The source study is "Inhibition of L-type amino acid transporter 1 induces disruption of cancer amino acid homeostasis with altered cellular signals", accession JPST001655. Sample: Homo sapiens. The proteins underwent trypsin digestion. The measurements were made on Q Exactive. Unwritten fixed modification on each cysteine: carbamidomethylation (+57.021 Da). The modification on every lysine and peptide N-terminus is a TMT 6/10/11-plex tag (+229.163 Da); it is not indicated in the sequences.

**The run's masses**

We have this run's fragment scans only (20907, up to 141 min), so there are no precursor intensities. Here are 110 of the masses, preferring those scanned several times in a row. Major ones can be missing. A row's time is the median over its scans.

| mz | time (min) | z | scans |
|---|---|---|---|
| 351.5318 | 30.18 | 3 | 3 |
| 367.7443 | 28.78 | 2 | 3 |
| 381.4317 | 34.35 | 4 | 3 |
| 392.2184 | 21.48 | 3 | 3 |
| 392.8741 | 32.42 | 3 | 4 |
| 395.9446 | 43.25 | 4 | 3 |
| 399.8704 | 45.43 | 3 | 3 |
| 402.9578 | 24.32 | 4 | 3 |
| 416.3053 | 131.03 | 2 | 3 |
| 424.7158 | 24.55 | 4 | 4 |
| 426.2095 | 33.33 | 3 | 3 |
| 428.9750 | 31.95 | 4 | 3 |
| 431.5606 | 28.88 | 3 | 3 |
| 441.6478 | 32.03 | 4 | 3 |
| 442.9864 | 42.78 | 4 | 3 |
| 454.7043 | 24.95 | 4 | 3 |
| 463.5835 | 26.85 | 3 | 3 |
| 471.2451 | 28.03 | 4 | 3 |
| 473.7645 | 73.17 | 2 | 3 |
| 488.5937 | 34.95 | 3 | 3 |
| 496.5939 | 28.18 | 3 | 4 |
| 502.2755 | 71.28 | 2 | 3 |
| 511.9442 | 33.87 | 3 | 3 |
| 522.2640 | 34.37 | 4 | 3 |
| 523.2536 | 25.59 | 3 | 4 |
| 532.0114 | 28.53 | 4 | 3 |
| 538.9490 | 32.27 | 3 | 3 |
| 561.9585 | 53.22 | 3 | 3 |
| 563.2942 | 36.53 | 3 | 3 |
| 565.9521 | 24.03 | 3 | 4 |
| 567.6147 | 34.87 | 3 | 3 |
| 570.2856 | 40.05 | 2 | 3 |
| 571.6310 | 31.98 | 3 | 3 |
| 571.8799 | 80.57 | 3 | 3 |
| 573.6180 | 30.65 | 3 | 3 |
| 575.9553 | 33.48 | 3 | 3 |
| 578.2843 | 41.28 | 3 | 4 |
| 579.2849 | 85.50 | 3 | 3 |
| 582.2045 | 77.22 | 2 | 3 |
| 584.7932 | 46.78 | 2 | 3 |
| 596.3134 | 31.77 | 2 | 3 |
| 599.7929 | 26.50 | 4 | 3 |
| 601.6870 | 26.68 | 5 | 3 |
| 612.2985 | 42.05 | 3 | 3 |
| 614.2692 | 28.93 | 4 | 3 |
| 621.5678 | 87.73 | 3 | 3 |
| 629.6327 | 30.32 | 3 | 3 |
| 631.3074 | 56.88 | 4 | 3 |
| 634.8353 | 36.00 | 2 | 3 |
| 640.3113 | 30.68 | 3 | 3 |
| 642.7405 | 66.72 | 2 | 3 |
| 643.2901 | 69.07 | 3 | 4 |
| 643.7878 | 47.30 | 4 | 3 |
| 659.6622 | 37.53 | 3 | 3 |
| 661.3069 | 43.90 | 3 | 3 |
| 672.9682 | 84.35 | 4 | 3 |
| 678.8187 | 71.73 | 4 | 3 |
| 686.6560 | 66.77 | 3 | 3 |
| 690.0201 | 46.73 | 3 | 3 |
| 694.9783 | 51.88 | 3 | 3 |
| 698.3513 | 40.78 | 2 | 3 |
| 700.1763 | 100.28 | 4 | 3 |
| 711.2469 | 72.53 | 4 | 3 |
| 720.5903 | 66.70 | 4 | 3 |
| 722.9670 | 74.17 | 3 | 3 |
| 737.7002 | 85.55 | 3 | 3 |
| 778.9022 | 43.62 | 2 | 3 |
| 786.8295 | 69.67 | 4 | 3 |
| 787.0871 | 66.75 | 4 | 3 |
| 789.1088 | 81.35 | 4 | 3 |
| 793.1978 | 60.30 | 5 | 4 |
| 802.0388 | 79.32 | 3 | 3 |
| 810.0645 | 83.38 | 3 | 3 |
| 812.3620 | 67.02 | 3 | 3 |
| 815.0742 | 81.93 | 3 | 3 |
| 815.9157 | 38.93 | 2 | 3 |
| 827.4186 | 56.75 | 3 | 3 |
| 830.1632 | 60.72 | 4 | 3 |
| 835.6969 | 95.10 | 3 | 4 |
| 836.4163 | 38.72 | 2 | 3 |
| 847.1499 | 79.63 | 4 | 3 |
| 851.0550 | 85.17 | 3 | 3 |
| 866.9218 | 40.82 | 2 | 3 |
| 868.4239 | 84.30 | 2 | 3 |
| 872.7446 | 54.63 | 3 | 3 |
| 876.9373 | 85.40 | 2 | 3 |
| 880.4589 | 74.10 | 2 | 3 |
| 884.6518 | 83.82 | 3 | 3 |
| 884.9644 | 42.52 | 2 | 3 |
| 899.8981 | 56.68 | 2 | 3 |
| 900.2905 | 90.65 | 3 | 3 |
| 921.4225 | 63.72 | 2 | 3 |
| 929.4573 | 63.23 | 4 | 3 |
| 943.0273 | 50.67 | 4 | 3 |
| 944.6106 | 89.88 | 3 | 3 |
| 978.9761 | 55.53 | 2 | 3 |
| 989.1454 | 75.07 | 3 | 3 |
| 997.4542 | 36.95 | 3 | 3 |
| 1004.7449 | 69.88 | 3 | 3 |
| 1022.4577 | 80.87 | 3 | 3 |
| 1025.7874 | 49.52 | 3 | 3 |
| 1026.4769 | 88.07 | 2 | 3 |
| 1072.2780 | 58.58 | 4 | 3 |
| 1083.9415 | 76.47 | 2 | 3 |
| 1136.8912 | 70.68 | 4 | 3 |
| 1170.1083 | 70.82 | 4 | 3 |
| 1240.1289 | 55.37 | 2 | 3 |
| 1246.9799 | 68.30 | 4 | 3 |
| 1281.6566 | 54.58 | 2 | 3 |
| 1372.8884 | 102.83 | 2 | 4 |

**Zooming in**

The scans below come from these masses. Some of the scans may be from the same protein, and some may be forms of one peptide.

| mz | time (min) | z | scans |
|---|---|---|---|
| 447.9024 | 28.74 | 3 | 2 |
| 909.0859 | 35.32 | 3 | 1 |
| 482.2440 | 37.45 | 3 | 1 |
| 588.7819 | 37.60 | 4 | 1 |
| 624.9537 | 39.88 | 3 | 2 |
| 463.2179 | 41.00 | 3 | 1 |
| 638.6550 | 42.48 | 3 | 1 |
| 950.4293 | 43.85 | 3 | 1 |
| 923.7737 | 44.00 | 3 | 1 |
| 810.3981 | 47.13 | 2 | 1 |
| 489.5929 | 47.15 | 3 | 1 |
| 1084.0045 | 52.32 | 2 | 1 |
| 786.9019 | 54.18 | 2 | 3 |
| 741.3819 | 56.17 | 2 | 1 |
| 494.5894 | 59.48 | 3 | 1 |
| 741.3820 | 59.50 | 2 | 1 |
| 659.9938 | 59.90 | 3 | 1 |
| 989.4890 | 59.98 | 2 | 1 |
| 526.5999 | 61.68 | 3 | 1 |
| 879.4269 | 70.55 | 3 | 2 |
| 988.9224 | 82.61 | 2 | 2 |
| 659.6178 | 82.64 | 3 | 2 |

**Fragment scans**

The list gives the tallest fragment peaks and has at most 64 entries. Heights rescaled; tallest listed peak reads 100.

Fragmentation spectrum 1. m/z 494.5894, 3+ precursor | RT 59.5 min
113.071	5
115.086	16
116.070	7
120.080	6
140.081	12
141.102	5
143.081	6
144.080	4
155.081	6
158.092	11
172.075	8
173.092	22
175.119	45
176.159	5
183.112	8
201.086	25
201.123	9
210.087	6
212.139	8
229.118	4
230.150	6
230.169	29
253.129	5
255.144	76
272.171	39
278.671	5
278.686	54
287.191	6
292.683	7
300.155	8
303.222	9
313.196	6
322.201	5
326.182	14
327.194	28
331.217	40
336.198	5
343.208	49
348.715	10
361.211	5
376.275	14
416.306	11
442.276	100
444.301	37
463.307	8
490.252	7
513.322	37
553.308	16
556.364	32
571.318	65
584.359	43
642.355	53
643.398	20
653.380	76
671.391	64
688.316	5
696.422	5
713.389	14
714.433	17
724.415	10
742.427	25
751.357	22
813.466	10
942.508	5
Peptide: TLS[+79.9663]ASAAEVAPR (0.99)
From: Tyrosine-protein phosphatase non-receptor type 21 (PTPN21, Q16825)
Fragment assignments: 115.086 internal AA-28, 143.081 internal AA, 158.092 y1-17, 173.092 internal AE-28, 175.119 y1, 201.086 internal AE, 201.123 internal EV-28, 229.118 internal EV, 230.169 tag ion, 255.144 y2-17, 272.171 y2, 300.155 internal AEV, 303.222 a1, 326.182 y3-17, 331.217 b1, 343.208 y3, 416.306 a2, 442.276 y4, 444.301 b2, 513.322 b3-98, 553.308 y5-18, 571.318 y5, 584.359 b4-98, 642.355 y6, 671.391 b5-98, 713.389 y7, 742.427 b6-98, 751.357 b5-18, 813.466 b7-98, 942.508 b8-98

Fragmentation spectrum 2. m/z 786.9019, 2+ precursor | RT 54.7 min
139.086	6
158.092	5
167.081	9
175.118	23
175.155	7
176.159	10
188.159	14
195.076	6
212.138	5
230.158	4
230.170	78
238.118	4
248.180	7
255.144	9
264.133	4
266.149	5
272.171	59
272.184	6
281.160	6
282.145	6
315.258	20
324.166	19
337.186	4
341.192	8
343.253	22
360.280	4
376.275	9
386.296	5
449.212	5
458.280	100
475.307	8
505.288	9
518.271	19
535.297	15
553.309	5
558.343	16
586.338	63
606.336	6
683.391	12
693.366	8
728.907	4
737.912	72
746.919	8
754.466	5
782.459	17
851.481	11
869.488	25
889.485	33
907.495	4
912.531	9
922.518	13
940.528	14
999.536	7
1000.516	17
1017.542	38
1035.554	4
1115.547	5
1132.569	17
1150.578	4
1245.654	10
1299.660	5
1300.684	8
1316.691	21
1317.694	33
Peptide: LDQPVSAPPS[+79.9663]PR (0.99)
From: Coiled-coil domain-containing protein 6 (CCDC6, Q16204)
Fragment assignments: 158.092 y1-17, 175.118 y1, 230.170 tag ion, 255.144 y2-17, 266.149 internal APP, 272.171 y2, 315.258 a1, 341.192 y3-98, 343.253 b1, 458.280 b2, 535.297 y5-98, 558.343 a3, 586.338 b3, 606.336 y6-98, 683.391 b4, 693.366 y7-98, 737.912 precursor-98^2, 754.466 a5, 782.459 b5, 851.481 b6-18, 869.488 b6, 889.485 y9-98, 912.531 a7, 922.518 b7-18, 940.528 b7, 1017.542 y10-98, 1132.569 y11-98

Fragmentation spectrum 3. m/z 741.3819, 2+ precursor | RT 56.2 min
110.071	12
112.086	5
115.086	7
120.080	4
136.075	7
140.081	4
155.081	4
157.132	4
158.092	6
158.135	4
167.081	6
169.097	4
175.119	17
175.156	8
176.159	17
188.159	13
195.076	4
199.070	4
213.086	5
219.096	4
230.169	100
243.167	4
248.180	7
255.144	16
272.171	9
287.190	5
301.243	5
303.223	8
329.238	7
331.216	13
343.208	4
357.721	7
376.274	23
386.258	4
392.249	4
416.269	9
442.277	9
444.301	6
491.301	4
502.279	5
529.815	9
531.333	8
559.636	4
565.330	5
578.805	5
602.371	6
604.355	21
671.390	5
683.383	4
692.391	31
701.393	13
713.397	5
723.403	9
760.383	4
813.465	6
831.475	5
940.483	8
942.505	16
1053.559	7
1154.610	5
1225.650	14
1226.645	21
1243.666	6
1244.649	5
The same neutral mass as scan 1, in a different charge state, but 3 min earlier. A modification may sit on another residue here, which would move the fragments between the two sites. Shared peaks include that scan's b1, b2, y1, y2, y3, y4 and y7.
Peptide: TLSAS[+79.9663]AAEVAPR (0.99)
From: Tyrosine-protein phosphatase non-receptor type 21 (PTPN21, Q16825)
Fragment assignments: 112.086 imm R-17, 158.092 y1-17, 175.119 y1, 230.169 tag ion, 255.144 y2-17, 272.171 y2, 303.223 a1, 331.216 b1, 343.208 y3, 442.277 y4, 444.301 b2, 531.333 b3, 602.371 b4, 671.390 b5-98, 692.391 precursor-98^2, 713.397 y7, 813.465 b7-98, 940.483 y10-98, 942.505 b8-98, 1053.559 y11-98

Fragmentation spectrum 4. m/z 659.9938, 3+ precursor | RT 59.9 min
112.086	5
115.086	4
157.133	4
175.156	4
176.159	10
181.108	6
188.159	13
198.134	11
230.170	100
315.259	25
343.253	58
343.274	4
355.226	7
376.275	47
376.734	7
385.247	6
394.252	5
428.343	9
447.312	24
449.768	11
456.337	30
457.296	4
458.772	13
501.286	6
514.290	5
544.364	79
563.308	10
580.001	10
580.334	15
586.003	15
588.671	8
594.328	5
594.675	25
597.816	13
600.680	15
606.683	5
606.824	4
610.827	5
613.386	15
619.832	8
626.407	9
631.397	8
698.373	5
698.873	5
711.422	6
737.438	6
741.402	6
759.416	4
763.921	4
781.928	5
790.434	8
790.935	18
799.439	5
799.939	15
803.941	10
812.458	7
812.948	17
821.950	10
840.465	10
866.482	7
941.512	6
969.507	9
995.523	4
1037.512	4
Peptide: LITS[+79.9663]EEERS[+79.9663]PAK (0.65); or LIT[+79.9663]SEEERS[+79.9663]PAK (0.30)
Same sequence; the site is what is uncertain.
From: TP53-binding protein 1 (TP53BP1, Q12888)
Fragment assignments under the best match: 112.086 imm R-17, 230.170 tag ion, 315.259 a1, 343.253 b1, 376.275 y1, 385.247 y5-98^2, 428.343 a2, 447.312 y2, 449.768 y6-98^2, 456.337 b2, 514.290 y7-98^2, 544.364 y3, 613.386 y4-98, 626.407 b4-98

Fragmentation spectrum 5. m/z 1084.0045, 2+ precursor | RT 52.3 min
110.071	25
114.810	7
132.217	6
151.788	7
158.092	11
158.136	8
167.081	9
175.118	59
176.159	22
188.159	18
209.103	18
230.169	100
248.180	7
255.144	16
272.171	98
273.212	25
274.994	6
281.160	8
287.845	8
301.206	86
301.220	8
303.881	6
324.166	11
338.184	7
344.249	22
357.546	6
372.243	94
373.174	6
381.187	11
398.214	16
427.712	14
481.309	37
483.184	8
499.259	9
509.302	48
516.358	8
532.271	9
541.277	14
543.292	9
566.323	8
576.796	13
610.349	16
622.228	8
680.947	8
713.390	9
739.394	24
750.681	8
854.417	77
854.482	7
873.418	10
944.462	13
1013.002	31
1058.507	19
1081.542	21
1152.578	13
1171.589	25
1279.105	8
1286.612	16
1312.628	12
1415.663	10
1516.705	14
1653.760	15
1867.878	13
Peptide: AAHTEDINACTLTTS[+79.9663]PR (0.85); or AAHTEDINACTLT[+79.9663]TSPR (0.05); or AAHTEDINACTLTT[+79.9663]SPR (0.05)
Same sequence; the site is what is uncertain.
From: RAF proto-oncogene serine/threonine-protein kinase (RAF1, P04049)
Fragment assignments under the best match: 110.071 imm H, 158.092 y1-17, 175.118 y1, 209.103 internal AH, 230.169 tag ion, 255.144 y2-17, 272.171 y2, 273.212 a1, 301.206 b1, 344.249 a2, 372.243 b2, 481.309 a3, 483.184 internal HTED, 509.302 b3, 532.271 b8-18^2, 541.277 b8^2, 543.292 y5-98, 576.796 b9^2, 610.349 b4, 739.394 b5, 854.417 b6, 1081.542 b8, 1152.578 b9

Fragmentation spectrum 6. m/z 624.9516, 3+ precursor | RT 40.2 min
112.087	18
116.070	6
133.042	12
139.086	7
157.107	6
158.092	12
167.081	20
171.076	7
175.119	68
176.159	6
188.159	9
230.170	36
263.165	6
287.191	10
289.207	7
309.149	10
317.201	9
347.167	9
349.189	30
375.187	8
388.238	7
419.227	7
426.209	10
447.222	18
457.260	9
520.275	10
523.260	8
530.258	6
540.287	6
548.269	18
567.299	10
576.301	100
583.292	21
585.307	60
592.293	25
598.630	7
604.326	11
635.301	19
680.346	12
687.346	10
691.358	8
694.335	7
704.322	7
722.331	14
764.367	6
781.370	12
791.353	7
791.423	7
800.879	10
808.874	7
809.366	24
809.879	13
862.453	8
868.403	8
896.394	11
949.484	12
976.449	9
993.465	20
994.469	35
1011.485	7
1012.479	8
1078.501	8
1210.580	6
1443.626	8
Peptide: GCTSSSSLS[+79.9663]PPRGDR (0.95)
From: RNA-binding region-containing protein 3 (RNPC3, Q96LT9)
Fragment assignments: 112.087 imm R-17, 133.042 imm C(cam), 157.107 y1-18, 158.092 y1-17, 175.119 y1, 230.170 tag ion, 287.191 b1, 347.167 y3, 349.189 y6^2, 375.187 internal SSSL, 419.227 a2, 426.209 internal PRGD, 447.222 b2, 520.275 a3, 523.260 internal PPRGD, 530.258 b3-18, 548.269 b3, 583.292 y5-17, 592.293 precursor-98^3, 635.301 b4, 680.346 y6-17, 694.335 a5, 704.322 b5-18, 722.331 b5, 781.370 a6, 791.353 b6-18, 800.879 b14-98^2, 809.366 b6, 868.403 a7, 896.394 b7, 1078.501 b9-98

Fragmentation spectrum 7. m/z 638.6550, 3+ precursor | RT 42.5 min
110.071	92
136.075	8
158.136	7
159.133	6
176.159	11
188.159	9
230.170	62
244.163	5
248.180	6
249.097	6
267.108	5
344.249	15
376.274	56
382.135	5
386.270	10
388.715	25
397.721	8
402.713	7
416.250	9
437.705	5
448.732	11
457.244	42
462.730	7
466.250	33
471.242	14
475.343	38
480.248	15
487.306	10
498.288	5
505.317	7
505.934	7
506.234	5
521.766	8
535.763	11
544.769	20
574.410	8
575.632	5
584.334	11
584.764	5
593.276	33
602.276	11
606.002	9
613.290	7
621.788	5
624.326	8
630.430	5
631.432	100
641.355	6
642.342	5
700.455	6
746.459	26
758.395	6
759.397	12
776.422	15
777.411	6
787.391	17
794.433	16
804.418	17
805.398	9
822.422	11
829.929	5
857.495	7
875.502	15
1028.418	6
Peptide: RESGY[+79.9663]HEN[+0.9840]GVVK (0.45); or RES[+79.9663]GYHENGVVK with an M+1 precursor (0.35)
From: Translocating chain-associated membrane protein 2 (TRAM2, Q15035), if the peptide is right
Fragment assignments under the best match: 110.071 imm H, 136.075 imm Y, 230.170 tag ion, 249.097 internal HE-18, 267.108 internal HE, 376.274 y1, 382.135 internal HEN[+0.9840], 386.270 b1, 475.343 y2, 498.288 b2-17, 574.410 y3, 584.334 b3-18, 631.432 y4, 641.355 b4-18, 642.342 b4-17, 746.459 y5, 857.495 y6-18, 875.502 y6

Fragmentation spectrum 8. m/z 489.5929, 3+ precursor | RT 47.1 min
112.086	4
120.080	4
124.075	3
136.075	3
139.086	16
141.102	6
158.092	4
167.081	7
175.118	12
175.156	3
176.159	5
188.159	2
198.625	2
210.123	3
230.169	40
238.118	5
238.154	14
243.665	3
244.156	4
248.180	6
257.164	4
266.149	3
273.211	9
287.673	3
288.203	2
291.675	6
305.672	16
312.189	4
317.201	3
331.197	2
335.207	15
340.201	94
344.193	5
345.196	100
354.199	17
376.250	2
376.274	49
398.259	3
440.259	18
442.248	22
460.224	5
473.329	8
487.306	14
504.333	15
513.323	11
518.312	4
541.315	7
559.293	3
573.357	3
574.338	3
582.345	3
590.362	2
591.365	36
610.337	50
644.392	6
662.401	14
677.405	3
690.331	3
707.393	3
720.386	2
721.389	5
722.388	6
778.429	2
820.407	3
Peptide: DPVS[+79.9663]PASQK (0.99)
From: TP53-binding protein 1 (TP53BP1, Q12888)
Fragment assignments: 230.169 tag ion, 244.156 y2-17^2, 287.673 y3-17^2, 317.201 a1, 345.196 b1, 376.274 y1, 442.248 b2, 487.306 y2-17, 504.333 y2, 513.323 a3, 541.315 b3, 573.357 y3-18, 574.338 y3-17, 591.365 y3, 610.337 b4-98, 644.392 y4-18, 662.401 y4, 707.393 b5-98, 778.429 b6-98

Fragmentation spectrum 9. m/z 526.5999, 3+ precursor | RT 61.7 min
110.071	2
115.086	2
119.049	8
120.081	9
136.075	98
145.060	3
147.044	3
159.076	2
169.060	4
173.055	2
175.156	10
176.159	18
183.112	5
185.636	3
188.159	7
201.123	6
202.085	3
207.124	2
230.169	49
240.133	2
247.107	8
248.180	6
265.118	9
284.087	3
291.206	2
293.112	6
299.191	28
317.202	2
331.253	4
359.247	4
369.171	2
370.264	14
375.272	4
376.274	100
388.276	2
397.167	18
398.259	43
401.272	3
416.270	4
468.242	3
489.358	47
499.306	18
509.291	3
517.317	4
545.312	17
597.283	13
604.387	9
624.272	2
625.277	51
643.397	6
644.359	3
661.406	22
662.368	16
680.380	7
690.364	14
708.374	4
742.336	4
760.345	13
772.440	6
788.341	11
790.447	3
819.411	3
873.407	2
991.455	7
Peptide: S[+79.9663]VEYEGDLK (0.99)
From: TP53-binding protein 1 (TP53BP1, Q12888)
Fragment assignments: 136.075 imm Y, 145.060 internal GD-28, 173.055 internal GD, 230.169 tag ion, 265.118 internal EY-28, 293.112 internal EY, 359.247 y1-17, 369.171 a1, 376.274 y1, 397.167 b1, 398.259 b2-98, 468.242 a2, 489.358 y2, 597.283 a3, 604.387 y3, 625.277 b3, 643.397 y4-18, 661.406 y4, 690.364 b4-98, 760.345 a4, 772.440 y5-18, 788.341 b4, 790.447 y5, 819.411 b5-98, 991.455 b7-98

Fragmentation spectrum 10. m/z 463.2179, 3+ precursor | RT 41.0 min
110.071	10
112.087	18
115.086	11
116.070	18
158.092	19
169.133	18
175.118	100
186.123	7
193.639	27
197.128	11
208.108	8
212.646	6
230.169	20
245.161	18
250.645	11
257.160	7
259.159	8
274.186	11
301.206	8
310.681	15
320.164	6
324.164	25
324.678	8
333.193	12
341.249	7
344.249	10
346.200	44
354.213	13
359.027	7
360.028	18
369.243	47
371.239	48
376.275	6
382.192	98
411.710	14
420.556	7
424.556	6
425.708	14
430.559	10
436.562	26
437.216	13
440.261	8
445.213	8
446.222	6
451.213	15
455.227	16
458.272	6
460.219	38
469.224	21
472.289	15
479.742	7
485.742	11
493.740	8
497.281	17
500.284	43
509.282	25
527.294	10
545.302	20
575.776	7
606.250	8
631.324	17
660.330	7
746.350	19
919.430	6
Peptide: RMMDSS[+79.9663]PVR (0.90); or RMMDS[+79.9663]SPVR (0.05)
Same sequence; the site is what is uncertain.
From: Tyrosine-protein phosphatase non-receptor type 21 (PTPN21, Q16825)
Fragment assignments under the best match: 112.087 imm R-17, 158.092 y1-17, 169.133 internal PV-28, 175.118 y1, 186.123 y3^2, 193.639 b1^2, 197.128 internal PV, 230.169 tag ion, 250.645 b2-17^2, 257.160 y2-17, 259.159 b2^2, 274.186 y2, 324.678 b3^2, 354.213 y3-17, 371.239 y3, 382.192 b4^2, 425.708 b5^2, 430.559 precursor-98^3, 440.261 y4-98, 460.219 b6-98^2, 500.284 b2-17, 527.294 y5-98, 631.324 b3-17, 746.350 b4-17, 919.430 b6-98

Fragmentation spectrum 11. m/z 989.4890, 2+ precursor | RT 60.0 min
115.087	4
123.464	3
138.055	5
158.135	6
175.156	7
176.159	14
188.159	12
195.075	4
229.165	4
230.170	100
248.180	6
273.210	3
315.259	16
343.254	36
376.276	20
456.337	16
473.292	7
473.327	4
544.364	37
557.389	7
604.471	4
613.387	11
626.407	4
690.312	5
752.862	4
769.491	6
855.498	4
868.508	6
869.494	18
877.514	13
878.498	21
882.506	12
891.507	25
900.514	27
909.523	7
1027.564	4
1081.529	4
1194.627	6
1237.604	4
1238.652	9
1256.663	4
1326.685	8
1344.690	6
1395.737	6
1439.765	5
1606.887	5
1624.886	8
Peptide: LITS[+79.9663]EEERS[+79.9663]PAK (0.95)
From: TP53-binding protein 1 (TP53BP1, Q12888)
Fragment assignments: 230.170 tag ion, 315.259 a1, 343.254 b1, 376.276 y1, 456.337 b2, 544.364 y3, 557.389 b3, 613.387 y4-98, 626.407 b4-98, 752.862 b11-98^2, 769.491 y5-98, 1027.564 y7-98

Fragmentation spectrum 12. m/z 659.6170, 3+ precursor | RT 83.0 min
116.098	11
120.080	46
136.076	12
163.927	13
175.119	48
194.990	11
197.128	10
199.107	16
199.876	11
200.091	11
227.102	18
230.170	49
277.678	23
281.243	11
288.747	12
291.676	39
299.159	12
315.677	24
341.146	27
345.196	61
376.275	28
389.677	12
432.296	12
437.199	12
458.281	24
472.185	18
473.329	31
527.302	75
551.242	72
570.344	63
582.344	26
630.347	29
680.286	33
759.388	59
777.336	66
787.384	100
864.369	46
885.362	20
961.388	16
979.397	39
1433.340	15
Peptide: DIS[+79.9663]MEIDSPENMMR (0.99)
From: Coiled-coil domain-containing protein 6 (CCDC6, Q16204)
Fragment assignments: 175.119 y1, 199.107 internal PE-28, 227.102 internal PE, 230.170 tag ion, 341.146 internal PEN, 345.196 b1, 437.199 y3, 458.281 b2, 472.185 internal PENM, 527.302 b3-98, 551.242 y4, 680.286 y5, 777.336 y6, 787.384 b5-98, 864.369 y7, 885.362 b5, 961.388 y8-18, 979.397 y8

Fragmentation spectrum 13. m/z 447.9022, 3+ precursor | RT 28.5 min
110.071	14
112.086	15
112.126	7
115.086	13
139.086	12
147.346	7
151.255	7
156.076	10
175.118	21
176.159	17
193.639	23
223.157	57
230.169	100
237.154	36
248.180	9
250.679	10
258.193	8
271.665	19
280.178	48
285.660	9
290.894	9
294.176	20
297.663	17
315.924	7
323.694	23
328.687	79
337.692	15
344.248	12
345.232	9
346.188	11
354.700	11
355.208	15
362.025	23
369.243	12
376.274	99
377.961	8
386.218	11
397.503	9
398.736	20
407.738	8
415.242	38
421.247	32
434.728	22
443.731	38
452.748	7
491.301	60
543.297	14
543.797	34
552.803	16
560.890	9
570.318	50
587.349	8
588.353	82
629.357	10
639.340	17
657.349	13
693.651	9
Peptide: RSNS[+79.9663]PDK (0.99)
From: Coiled-coil domain-containing protein 6 (CCDC6, Q16204)
Fragment assignments: 112.086 imm R-17, 193.639 b1^2, 230.169 tag ion, 237.154 b2^2, 285.660 b3-17^2, 294.176 b3^2, 328.687 b4-98^2, 376.274 y1, 415.242 precursor-98^3, 434.728 b6-98^2, 491.301 y2, 570.318 b3-17, 587.349 b3, 588.353 y3

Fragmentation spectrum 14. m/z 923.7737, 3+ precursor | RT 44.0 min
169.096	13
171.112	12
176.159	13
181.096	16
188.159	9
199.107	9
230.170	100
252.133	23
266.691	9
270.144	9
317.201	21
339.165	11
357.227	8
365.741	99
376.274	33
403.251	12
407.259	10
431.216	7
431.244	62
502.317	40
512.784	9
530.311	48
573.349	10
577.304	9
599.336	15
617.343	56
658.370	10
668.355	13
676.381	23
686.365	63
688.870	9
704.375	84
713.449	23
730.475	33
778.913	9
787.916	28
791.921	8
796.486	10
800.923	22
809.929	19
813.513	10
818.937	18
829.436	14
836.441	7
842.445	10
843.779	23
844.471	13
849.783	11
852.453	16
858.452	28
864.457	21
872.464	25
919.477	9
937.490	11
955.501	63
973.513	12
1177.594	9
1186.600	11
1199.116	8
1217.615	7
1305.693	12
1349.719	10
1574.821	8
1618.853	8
Peptide: SNVSSPAT[+79.9663]PTASSSSSTT[+79.9663]PTRK (0.95)
From: TP53-binding protein 1 (TP53BP1, Q12888)
Fragment assignments: 169.096 internal PA, 171.112 internal PT-28, 181.096 internal PT-18, 199.107 internal PT, 230.170 tag ion, 252.133 internal PTA-18, 266.691 y2^2, 270.144 internal PTA, 317.201 b1, 357.227 y4-17^2, 365.741 y4^2, 376.274 y1, 403.251 a2, 407.259 y5-98^2, 431.244 b2, 502.317 a3, 530.311 b3, 599.336 b4-18, 617.343 b4, 676.381 a5, 686.365 b5-18, 704.375 b5, 713.449 y4-17, 730.475 y4, 809.929 y14-98^2, 813.513 y5-98, 844.471 a7, 872.464 b7, 955.501 b8-98, 1186.600 y8, 1349.719 y11-98, 1618.853 y14-98

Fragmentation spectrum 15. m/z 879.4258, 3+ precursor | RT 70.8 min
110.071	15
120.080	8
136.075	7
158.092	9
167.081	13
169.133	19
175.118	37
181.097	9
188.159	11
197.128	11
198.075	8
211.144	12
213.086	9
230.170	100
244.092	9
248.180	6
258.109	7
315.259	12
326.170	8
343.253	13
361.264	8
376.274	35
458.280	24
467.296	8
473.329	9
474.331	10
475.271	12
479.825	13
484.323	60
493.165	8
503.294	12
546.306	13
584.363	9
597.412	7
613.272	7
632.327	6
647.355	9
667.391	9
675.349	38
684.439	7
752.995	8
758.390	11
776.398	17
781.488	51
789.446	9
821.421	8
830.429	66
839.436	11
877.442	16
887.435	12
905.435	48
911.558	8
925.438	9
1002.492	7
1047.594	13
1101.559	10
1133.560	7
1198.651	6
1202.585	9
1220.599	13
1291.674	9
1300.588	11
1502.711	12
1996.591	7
Peptide: SGTAETEPVEQDS[+79.9663]SQPSLPLVR (0.60); or SGTAETEPVEQDSS[+79.9663]QPSLPLVR (0.40)
Same sequence; the site is what is uncertain.
From: TP53-binding protein 1 (TP53BP1, Q12888)
Fragment assignments under the best match: 158.092 y1-17, 175.118 y1, 230.170 tag ion, 326.170 internal EPV, 467.296 y4-17, 475.271 b3, 484.323 y4, 546.306 b4, 597.412 y5, 647.355 a5, 675.349 b5, 684.439 y6, 758.390 b6-18, 776.398 b6, 781.488 y7, 877.442 a7, 887.435 b7-18, 905.435 b7, 1002.492 b8, 1101.559 b9

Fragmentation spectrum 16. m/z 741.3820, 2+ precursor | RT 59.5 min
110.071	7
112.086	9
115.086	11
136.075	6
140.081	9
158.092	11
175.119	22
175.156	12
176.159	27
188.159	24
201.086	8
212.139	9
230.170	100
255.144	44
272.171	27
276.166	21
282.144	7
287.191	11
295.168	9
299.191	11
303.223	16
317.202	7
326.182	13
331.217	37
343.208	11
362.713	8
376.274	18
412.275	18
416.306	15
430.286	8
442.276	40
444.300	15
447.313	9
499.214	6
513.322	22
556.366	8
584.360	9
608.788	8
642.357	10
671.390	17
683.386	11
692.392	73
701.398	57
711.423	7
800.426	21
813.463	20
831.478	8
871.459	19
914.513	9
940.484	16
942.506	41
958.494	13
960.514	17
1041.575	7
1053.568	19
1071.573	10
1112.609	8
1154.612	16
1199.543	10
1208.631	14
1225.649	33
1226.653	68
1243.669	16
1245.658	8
Same precursor as scan 3, but 3 min later. A modification may sit on another residue here, which would move the fragments between the two sites. The peaks in common include that scan's b1, b2, y1, y2, y3 and y4.
Peptide: TLS[+79.9663]ASAAEVAPR (0.99)
From: Tyrosine-protein phosphatase non-receptor type 21 (PTPN21, Q16825)
Fragment assignments: 112.086 imm R-17, 158.092 y1-17, 175.119 y1, 201.086 internal AE, 230.170 tag ion, 255.144 y2-17, 272.171 y2, 303.223 a1, 326.182 y3-17, 331.217 b1, 343.208 y3, 416.306 a2, 442.276 y4, 444.300 b2, 513.322 b3-98, 584.360 b4-98, 642.357 y6, 671.390 b5-98, 692.392 precursor-98^2, 800.426 y8, 813.463 b7-98, 871.459 y9, 940.484 y10-98, 942.506 b8-98, 1041.575 b9-98, 1053.568 y11-98, 1112.609 b10-98

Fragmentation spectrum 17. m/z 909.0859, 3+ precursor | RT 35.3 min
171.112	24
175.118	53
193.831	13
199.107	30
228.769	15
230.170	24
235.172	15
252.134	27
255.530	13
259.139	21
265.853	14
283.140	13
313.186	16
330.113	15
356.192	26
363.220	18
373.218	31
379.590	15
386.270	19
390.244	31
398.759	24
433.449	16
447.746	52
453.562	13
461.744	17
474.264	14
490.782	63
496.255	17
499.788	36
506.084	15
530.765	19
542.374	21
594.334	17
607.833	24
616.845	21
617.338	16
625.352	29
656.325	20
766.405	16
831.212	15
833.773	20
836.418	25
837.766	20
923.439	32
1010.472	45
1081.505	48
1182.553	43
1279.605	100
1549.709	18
Peptide: RRS[+79.9663]NVSSPAT[+79.9663]PTASSSSSTTPTR with an M+1 precursor (0.75); or RRS[+79.9663]NVS[+79.9663]SPATPTASSSSSTTPTR with an M+1 precursor (0.15); or RRSNVSS[+79.9663]PAT[+79.9663]PTASSSSSTTPTR with an M+1 precursor (0.05)
Same sequence; the site is what is uncertain.
From: TP53-binding protein 1 (TP53BP1, Q12888)
Fragment assignments under the best match: 171.112 internal PT-28, 175.118 y1, 199.107 internal PT, 230.170 tag ion, 259.139 y2-17, 356.192 y3-17, 363.220 b4-98^2, 373.218 y3, 386.270 b1, 461.744 b5^2, 474.264 y4, 496.255 b6-18^2, 499.788 b7-98^2, 542.374 b2, 836.418 y8, 923.439 y9, 1010.472 y10, 1081.505 y11, 1182.553 y12, 1279.605 y13

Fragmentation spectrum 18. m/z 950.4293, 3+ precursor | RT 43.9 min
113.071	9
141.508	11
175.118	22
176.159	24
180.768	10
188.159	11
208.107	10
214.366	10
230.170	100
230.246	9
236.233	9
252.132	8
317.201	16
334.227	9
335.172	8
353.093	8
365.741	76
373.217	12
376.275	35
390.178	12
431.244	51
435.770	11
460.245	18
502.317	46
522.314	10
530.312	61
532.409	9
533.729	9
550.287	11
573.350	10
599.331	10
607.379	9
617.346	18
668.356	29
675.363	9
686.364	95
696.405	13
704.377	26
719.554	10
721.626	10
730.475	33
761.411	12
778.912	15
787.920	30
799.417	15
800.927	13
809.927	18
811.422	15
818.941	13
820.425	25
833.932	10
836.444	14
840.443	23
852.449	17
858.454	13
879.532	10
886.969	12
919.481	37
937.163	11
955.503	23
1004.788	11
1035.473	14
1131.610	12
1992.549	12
Peptide: SNVSS[+79.9663]PAT[+79.9663]PTASSSSS[+79.9663]TTPTRK (0.40); or SNVSSPAT[+79.9663]PT[+79.9663]ASSSSSTT[+79.9663]PTRK (0.20); or SNVSSPAT[+79.9663]PT[+79.9663]ASSSSS[+79.9663]TTPTRK (0.10); or SNVSSPAT[+79.9663]PT[+79.9663]ASSSSST[+79.9663]TPTRK (0.05)
Same sequence; the site is what is uncertain.
From: TP53-binding protein 1 (TP53BP1, Q12888), if the peptide is right
Fragment assignments under the best match: 230.170 tag ion, 317.201 b1, 365.741 y4^2, 376.275 y1, 431.244 b2, 502.317 a3, 530.312 b3, 550.287 y7^2, 599.331 b4-18, 617.346 b4, 675.363 y11-98^2, 686.364 b5-98, 730.475 y4, 761.411 y13-98^2, 809.927 y14-98^2, 1035.473 b8-98

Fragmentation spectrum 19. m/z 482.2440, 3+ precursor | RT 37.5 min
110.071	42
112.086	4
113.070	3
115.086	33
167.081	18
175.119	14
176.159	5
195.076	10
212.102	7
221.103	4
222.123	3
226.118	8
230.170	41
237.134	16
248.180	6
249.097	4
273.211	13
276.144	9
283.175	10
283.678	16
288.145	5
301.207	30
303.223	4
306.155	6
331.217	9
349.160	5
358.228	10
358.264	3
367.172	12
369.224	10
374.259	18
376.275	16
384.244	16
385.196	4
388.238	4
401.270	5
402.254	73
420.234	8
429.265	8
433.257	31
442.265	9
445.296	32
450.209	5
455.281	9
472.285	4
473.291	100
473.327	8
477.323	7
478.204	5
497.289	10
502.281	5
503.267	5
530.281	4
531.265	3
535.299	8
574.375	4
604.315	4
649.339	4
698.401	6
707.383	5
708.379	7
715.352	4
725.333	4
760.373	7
Peptide: no reliable match

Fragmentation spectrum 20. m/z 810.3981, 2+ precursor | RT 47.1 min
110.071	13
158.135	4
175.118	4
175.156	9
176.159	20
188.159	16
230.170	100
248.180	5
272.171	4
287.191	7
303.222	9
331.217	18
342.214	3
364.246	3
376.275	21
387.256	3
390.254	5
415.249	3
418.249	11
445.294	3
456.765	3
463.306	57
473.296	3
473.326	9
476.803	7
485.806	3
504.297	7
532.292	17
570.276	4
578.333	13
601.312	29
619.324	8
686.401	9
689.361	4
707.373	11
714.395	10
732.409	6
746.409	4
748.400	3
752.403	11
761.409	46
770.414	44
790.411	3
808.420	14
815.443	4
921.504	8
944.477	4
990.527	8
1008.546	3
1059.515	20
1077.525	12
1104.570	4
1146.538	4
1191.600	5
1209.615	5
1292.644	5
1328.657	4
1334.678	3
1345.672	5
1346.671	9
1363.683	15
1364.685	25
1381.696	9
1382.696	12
Peptide: TSNS[+79.9663]LTEDSK (0.75); or TSNSLT[+79.9663]EDSK (0.25)
Same sequence; the site is what is uncertain.
From: TP53-binding protein 1 (TP53BP1, Q12888)
Fragment assignments under the best match: 230.170 tag ion, 303.222 a1, 331.217 b1, 376.275 y1, 390.254 a2, 418.249 b2, 445.294 y2-18, 463.306 y2, 504.297 a3, 532.292 b3, 578.333 y3, 601.312 b4-98, 689.361 y4-18, 707.373 y4, 714.395 b5-98, 761.409 precursor-98^2, 790.411 y5-18, 808.420 y5, 815.443 b6-98, 921.504 y6, 944.477 b7-98, 990.527 y7-98, 1059.515 b8-98, 1104.570 y8-98, 1146.538 b9-98, 1191.600 y9-98

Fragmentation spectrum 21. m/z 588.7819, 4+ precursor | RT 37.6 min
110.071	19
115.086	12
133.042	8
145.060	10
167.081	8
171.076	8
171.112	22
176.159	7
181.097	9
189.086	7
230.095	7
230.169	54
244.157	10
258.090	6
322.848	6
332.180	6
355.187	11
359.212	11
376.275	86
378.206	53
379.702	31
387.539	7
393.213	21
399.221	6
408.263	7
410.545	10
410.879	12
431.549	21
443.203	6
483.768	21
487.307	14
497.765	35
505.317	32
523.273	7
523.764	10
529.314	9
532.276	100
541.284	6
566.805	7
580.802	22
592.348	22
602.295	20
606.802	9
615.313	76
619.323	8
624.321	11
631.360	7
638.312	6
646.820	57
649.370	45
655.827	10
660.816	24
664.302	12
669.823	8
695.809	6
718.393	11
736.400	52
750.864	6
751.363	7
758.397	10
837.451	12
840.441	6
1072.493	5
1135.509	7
Peptide: EQDRVHS[+79.9663]PCPTSGSEK (0.99)
From: RNA-binding region-containing protein 3 (RNPC3, Q96LT9)
Fragment assignments: 110.071 imm H, 133.042 imm C(cam), 145.060 internal SG, 171.076 internal TS-18, 189.086 internal TS, 230.095 internal PC-28, 230.169 tag ion, 244.157 y2-18^2, 258.090 internal PC, 332.180 b6^3, 359.212 b1, 376.275 y1, 379.702 b4^2, 487.307 y2-18, 497.765 b6^2, 505.317 y2, 532.276 b7-98^2, 580.802 b8-98^2, 592.348 y3, 602.295 b3, 631.360 y4-18, 649.370 y4, 660.816 b9-98^2, 718.393 y5-18, 736.400 y5, 758.397 b4, 837.451 y6, 840.441 b5-17

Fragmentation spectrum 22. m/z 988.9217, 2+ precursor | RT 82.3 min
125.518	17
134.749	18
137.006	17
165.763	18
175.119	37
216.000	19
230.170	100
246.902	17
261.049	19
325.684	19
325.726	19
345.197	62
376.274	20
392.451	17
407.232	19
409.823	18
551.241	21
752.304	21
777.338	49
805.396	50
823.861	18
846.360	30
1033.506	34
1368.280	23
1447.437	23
The same neutral mass as scan 12, at another charge. A modification may sit on another residue here, which would move the fragments between the two sites. Recurring here: that scan's b1, y1, y4 and y6.
Peptide: DISMEIDS[+79.9663]PENMMR (0.90)
From: Coiled-coil domain-containing protein 6 (CCDC6, Q16204)
Fragment assignments: 175.119 y1, 230.170 tag ion, 345.197 b1, 551.241 y4, 777.338 y6, 805.396 b5, 846.360 y7-98, 1033.506 b7

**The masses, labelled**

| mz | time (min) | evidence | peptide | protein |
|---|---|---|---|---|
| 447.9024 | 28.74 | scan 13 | RSNS[+79.9663]PDK | CCDC6 |
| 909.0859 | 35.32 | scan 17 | RRS[+79.9663]NVSSPAT[+79.9663]PTASSSSSTTPTR with an M+1 precursor (site uncertain) | TP53BP1 |
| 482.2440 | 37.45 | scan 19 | not assigned | - |
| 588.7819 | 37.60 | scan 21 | EQDRVHS[+79.9663]PCPTSGSEK | RNPC3 |
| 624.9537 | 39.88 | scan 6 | GCTSSSSLS[+79.9663]PPRGDR | RNPC3 |
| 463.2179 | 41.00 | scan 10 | RMMDSS[+79.9663]PVR (site uncertain) | PTPN21 |
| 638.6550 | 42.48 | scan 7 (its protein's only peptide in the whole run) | RESGY[+79.9663]HEN[+0.9840]GVVK (only a guess) | TRAM2, if the peptide is right (rests on one peptide) |
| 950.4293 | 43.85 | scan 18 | SNVSS[+79.9663]PAT[+79.9663]PTASSSSS[+79.9663]TTPTRK (only a guess) | TP53BP1, if the peptide is right |
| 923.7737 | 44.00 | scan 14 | SNVSSPAT[+79.9663]PTASSSSSTT[+79.9663]PTRK | TP53BP1 |
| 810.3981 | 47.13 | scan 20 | TSNS[+79.9663]LTEDSK (site uncertain) | TP53BP1 |
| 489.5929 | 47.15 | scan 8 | DPVS[+79.9663]PASQK | TP53BP1 |
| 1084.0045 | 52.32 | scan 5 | AAHTEDINACTLTTS[+79.9663]PR (site uncertain) | RAF1 |
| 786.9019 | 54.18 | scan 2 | LDQPVSAPPS[+79.9663]PR | CCDC6 |
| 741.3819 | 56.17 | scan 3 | TLSAS[+79.9663]AAEVAPR | PTPN21 |
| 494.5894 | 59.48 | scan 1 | TLS[+79.9663]ASAAEVAPR | PTPN21 |
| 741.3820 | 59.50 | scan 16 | TLS[+79.9663]ASAAEVAPR | PTPN21 |
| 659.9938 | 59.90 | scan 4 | LITS[+79.9663]EEERS[+79.9663]PAK (site uncertain) | TP53BP1 |
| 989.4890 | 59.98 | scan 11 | LITS[+79.9663]EEERS[+79.9663]PAK | TP53BP1 |
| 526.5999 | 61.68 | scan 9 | S[+79.9663]VEYEGDLK | TP53BP1 |
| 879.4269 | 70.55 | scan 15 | SGTAETEPVEQDS[+79.9663]SQPSLPLVR (site uncertain) | TP53BP1 |
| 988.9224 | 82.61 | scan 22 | DISMEIDS[+79.9663]PENMMR | CCDC6 |
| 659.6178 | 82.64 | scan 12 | DIS[+79.9663]MEIDSPENMMR | CCDC6 |

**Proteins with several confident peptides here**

- Scans 1, 3, 10 and 16: 2 peptides of Tyrosine-protein phosphatase non-receptor type 21 (PTPN21, Q16825). These scans cover residues 656-667 and 770-778 of its 1174 residues.
- Scans 2, 12, 13 and 22: 3 peptides of Coiled-coil domain-containing protein 6 (CCDC6, Q16204). These scans cover residues 235-260 and 416-422 of its 474 residues.
- Scans 4, 8, 9, 11, 14, 15, 17 and 20: 7 peptides of TP53-binding protein 1 (TP53BP1, Q12888). These scans cover residues 809-839, 859-868, 1098-1106, 1629-1652 and 1670-1681 of its 1972 residues. Scan 18 may belong here too.
- Scans 6 and 21: 2 peptides of RNA-binding region-containing protein 3 (RNPC3, Q96LT9). These scans cover residues 13-27 and 102-117 of its 517 residues.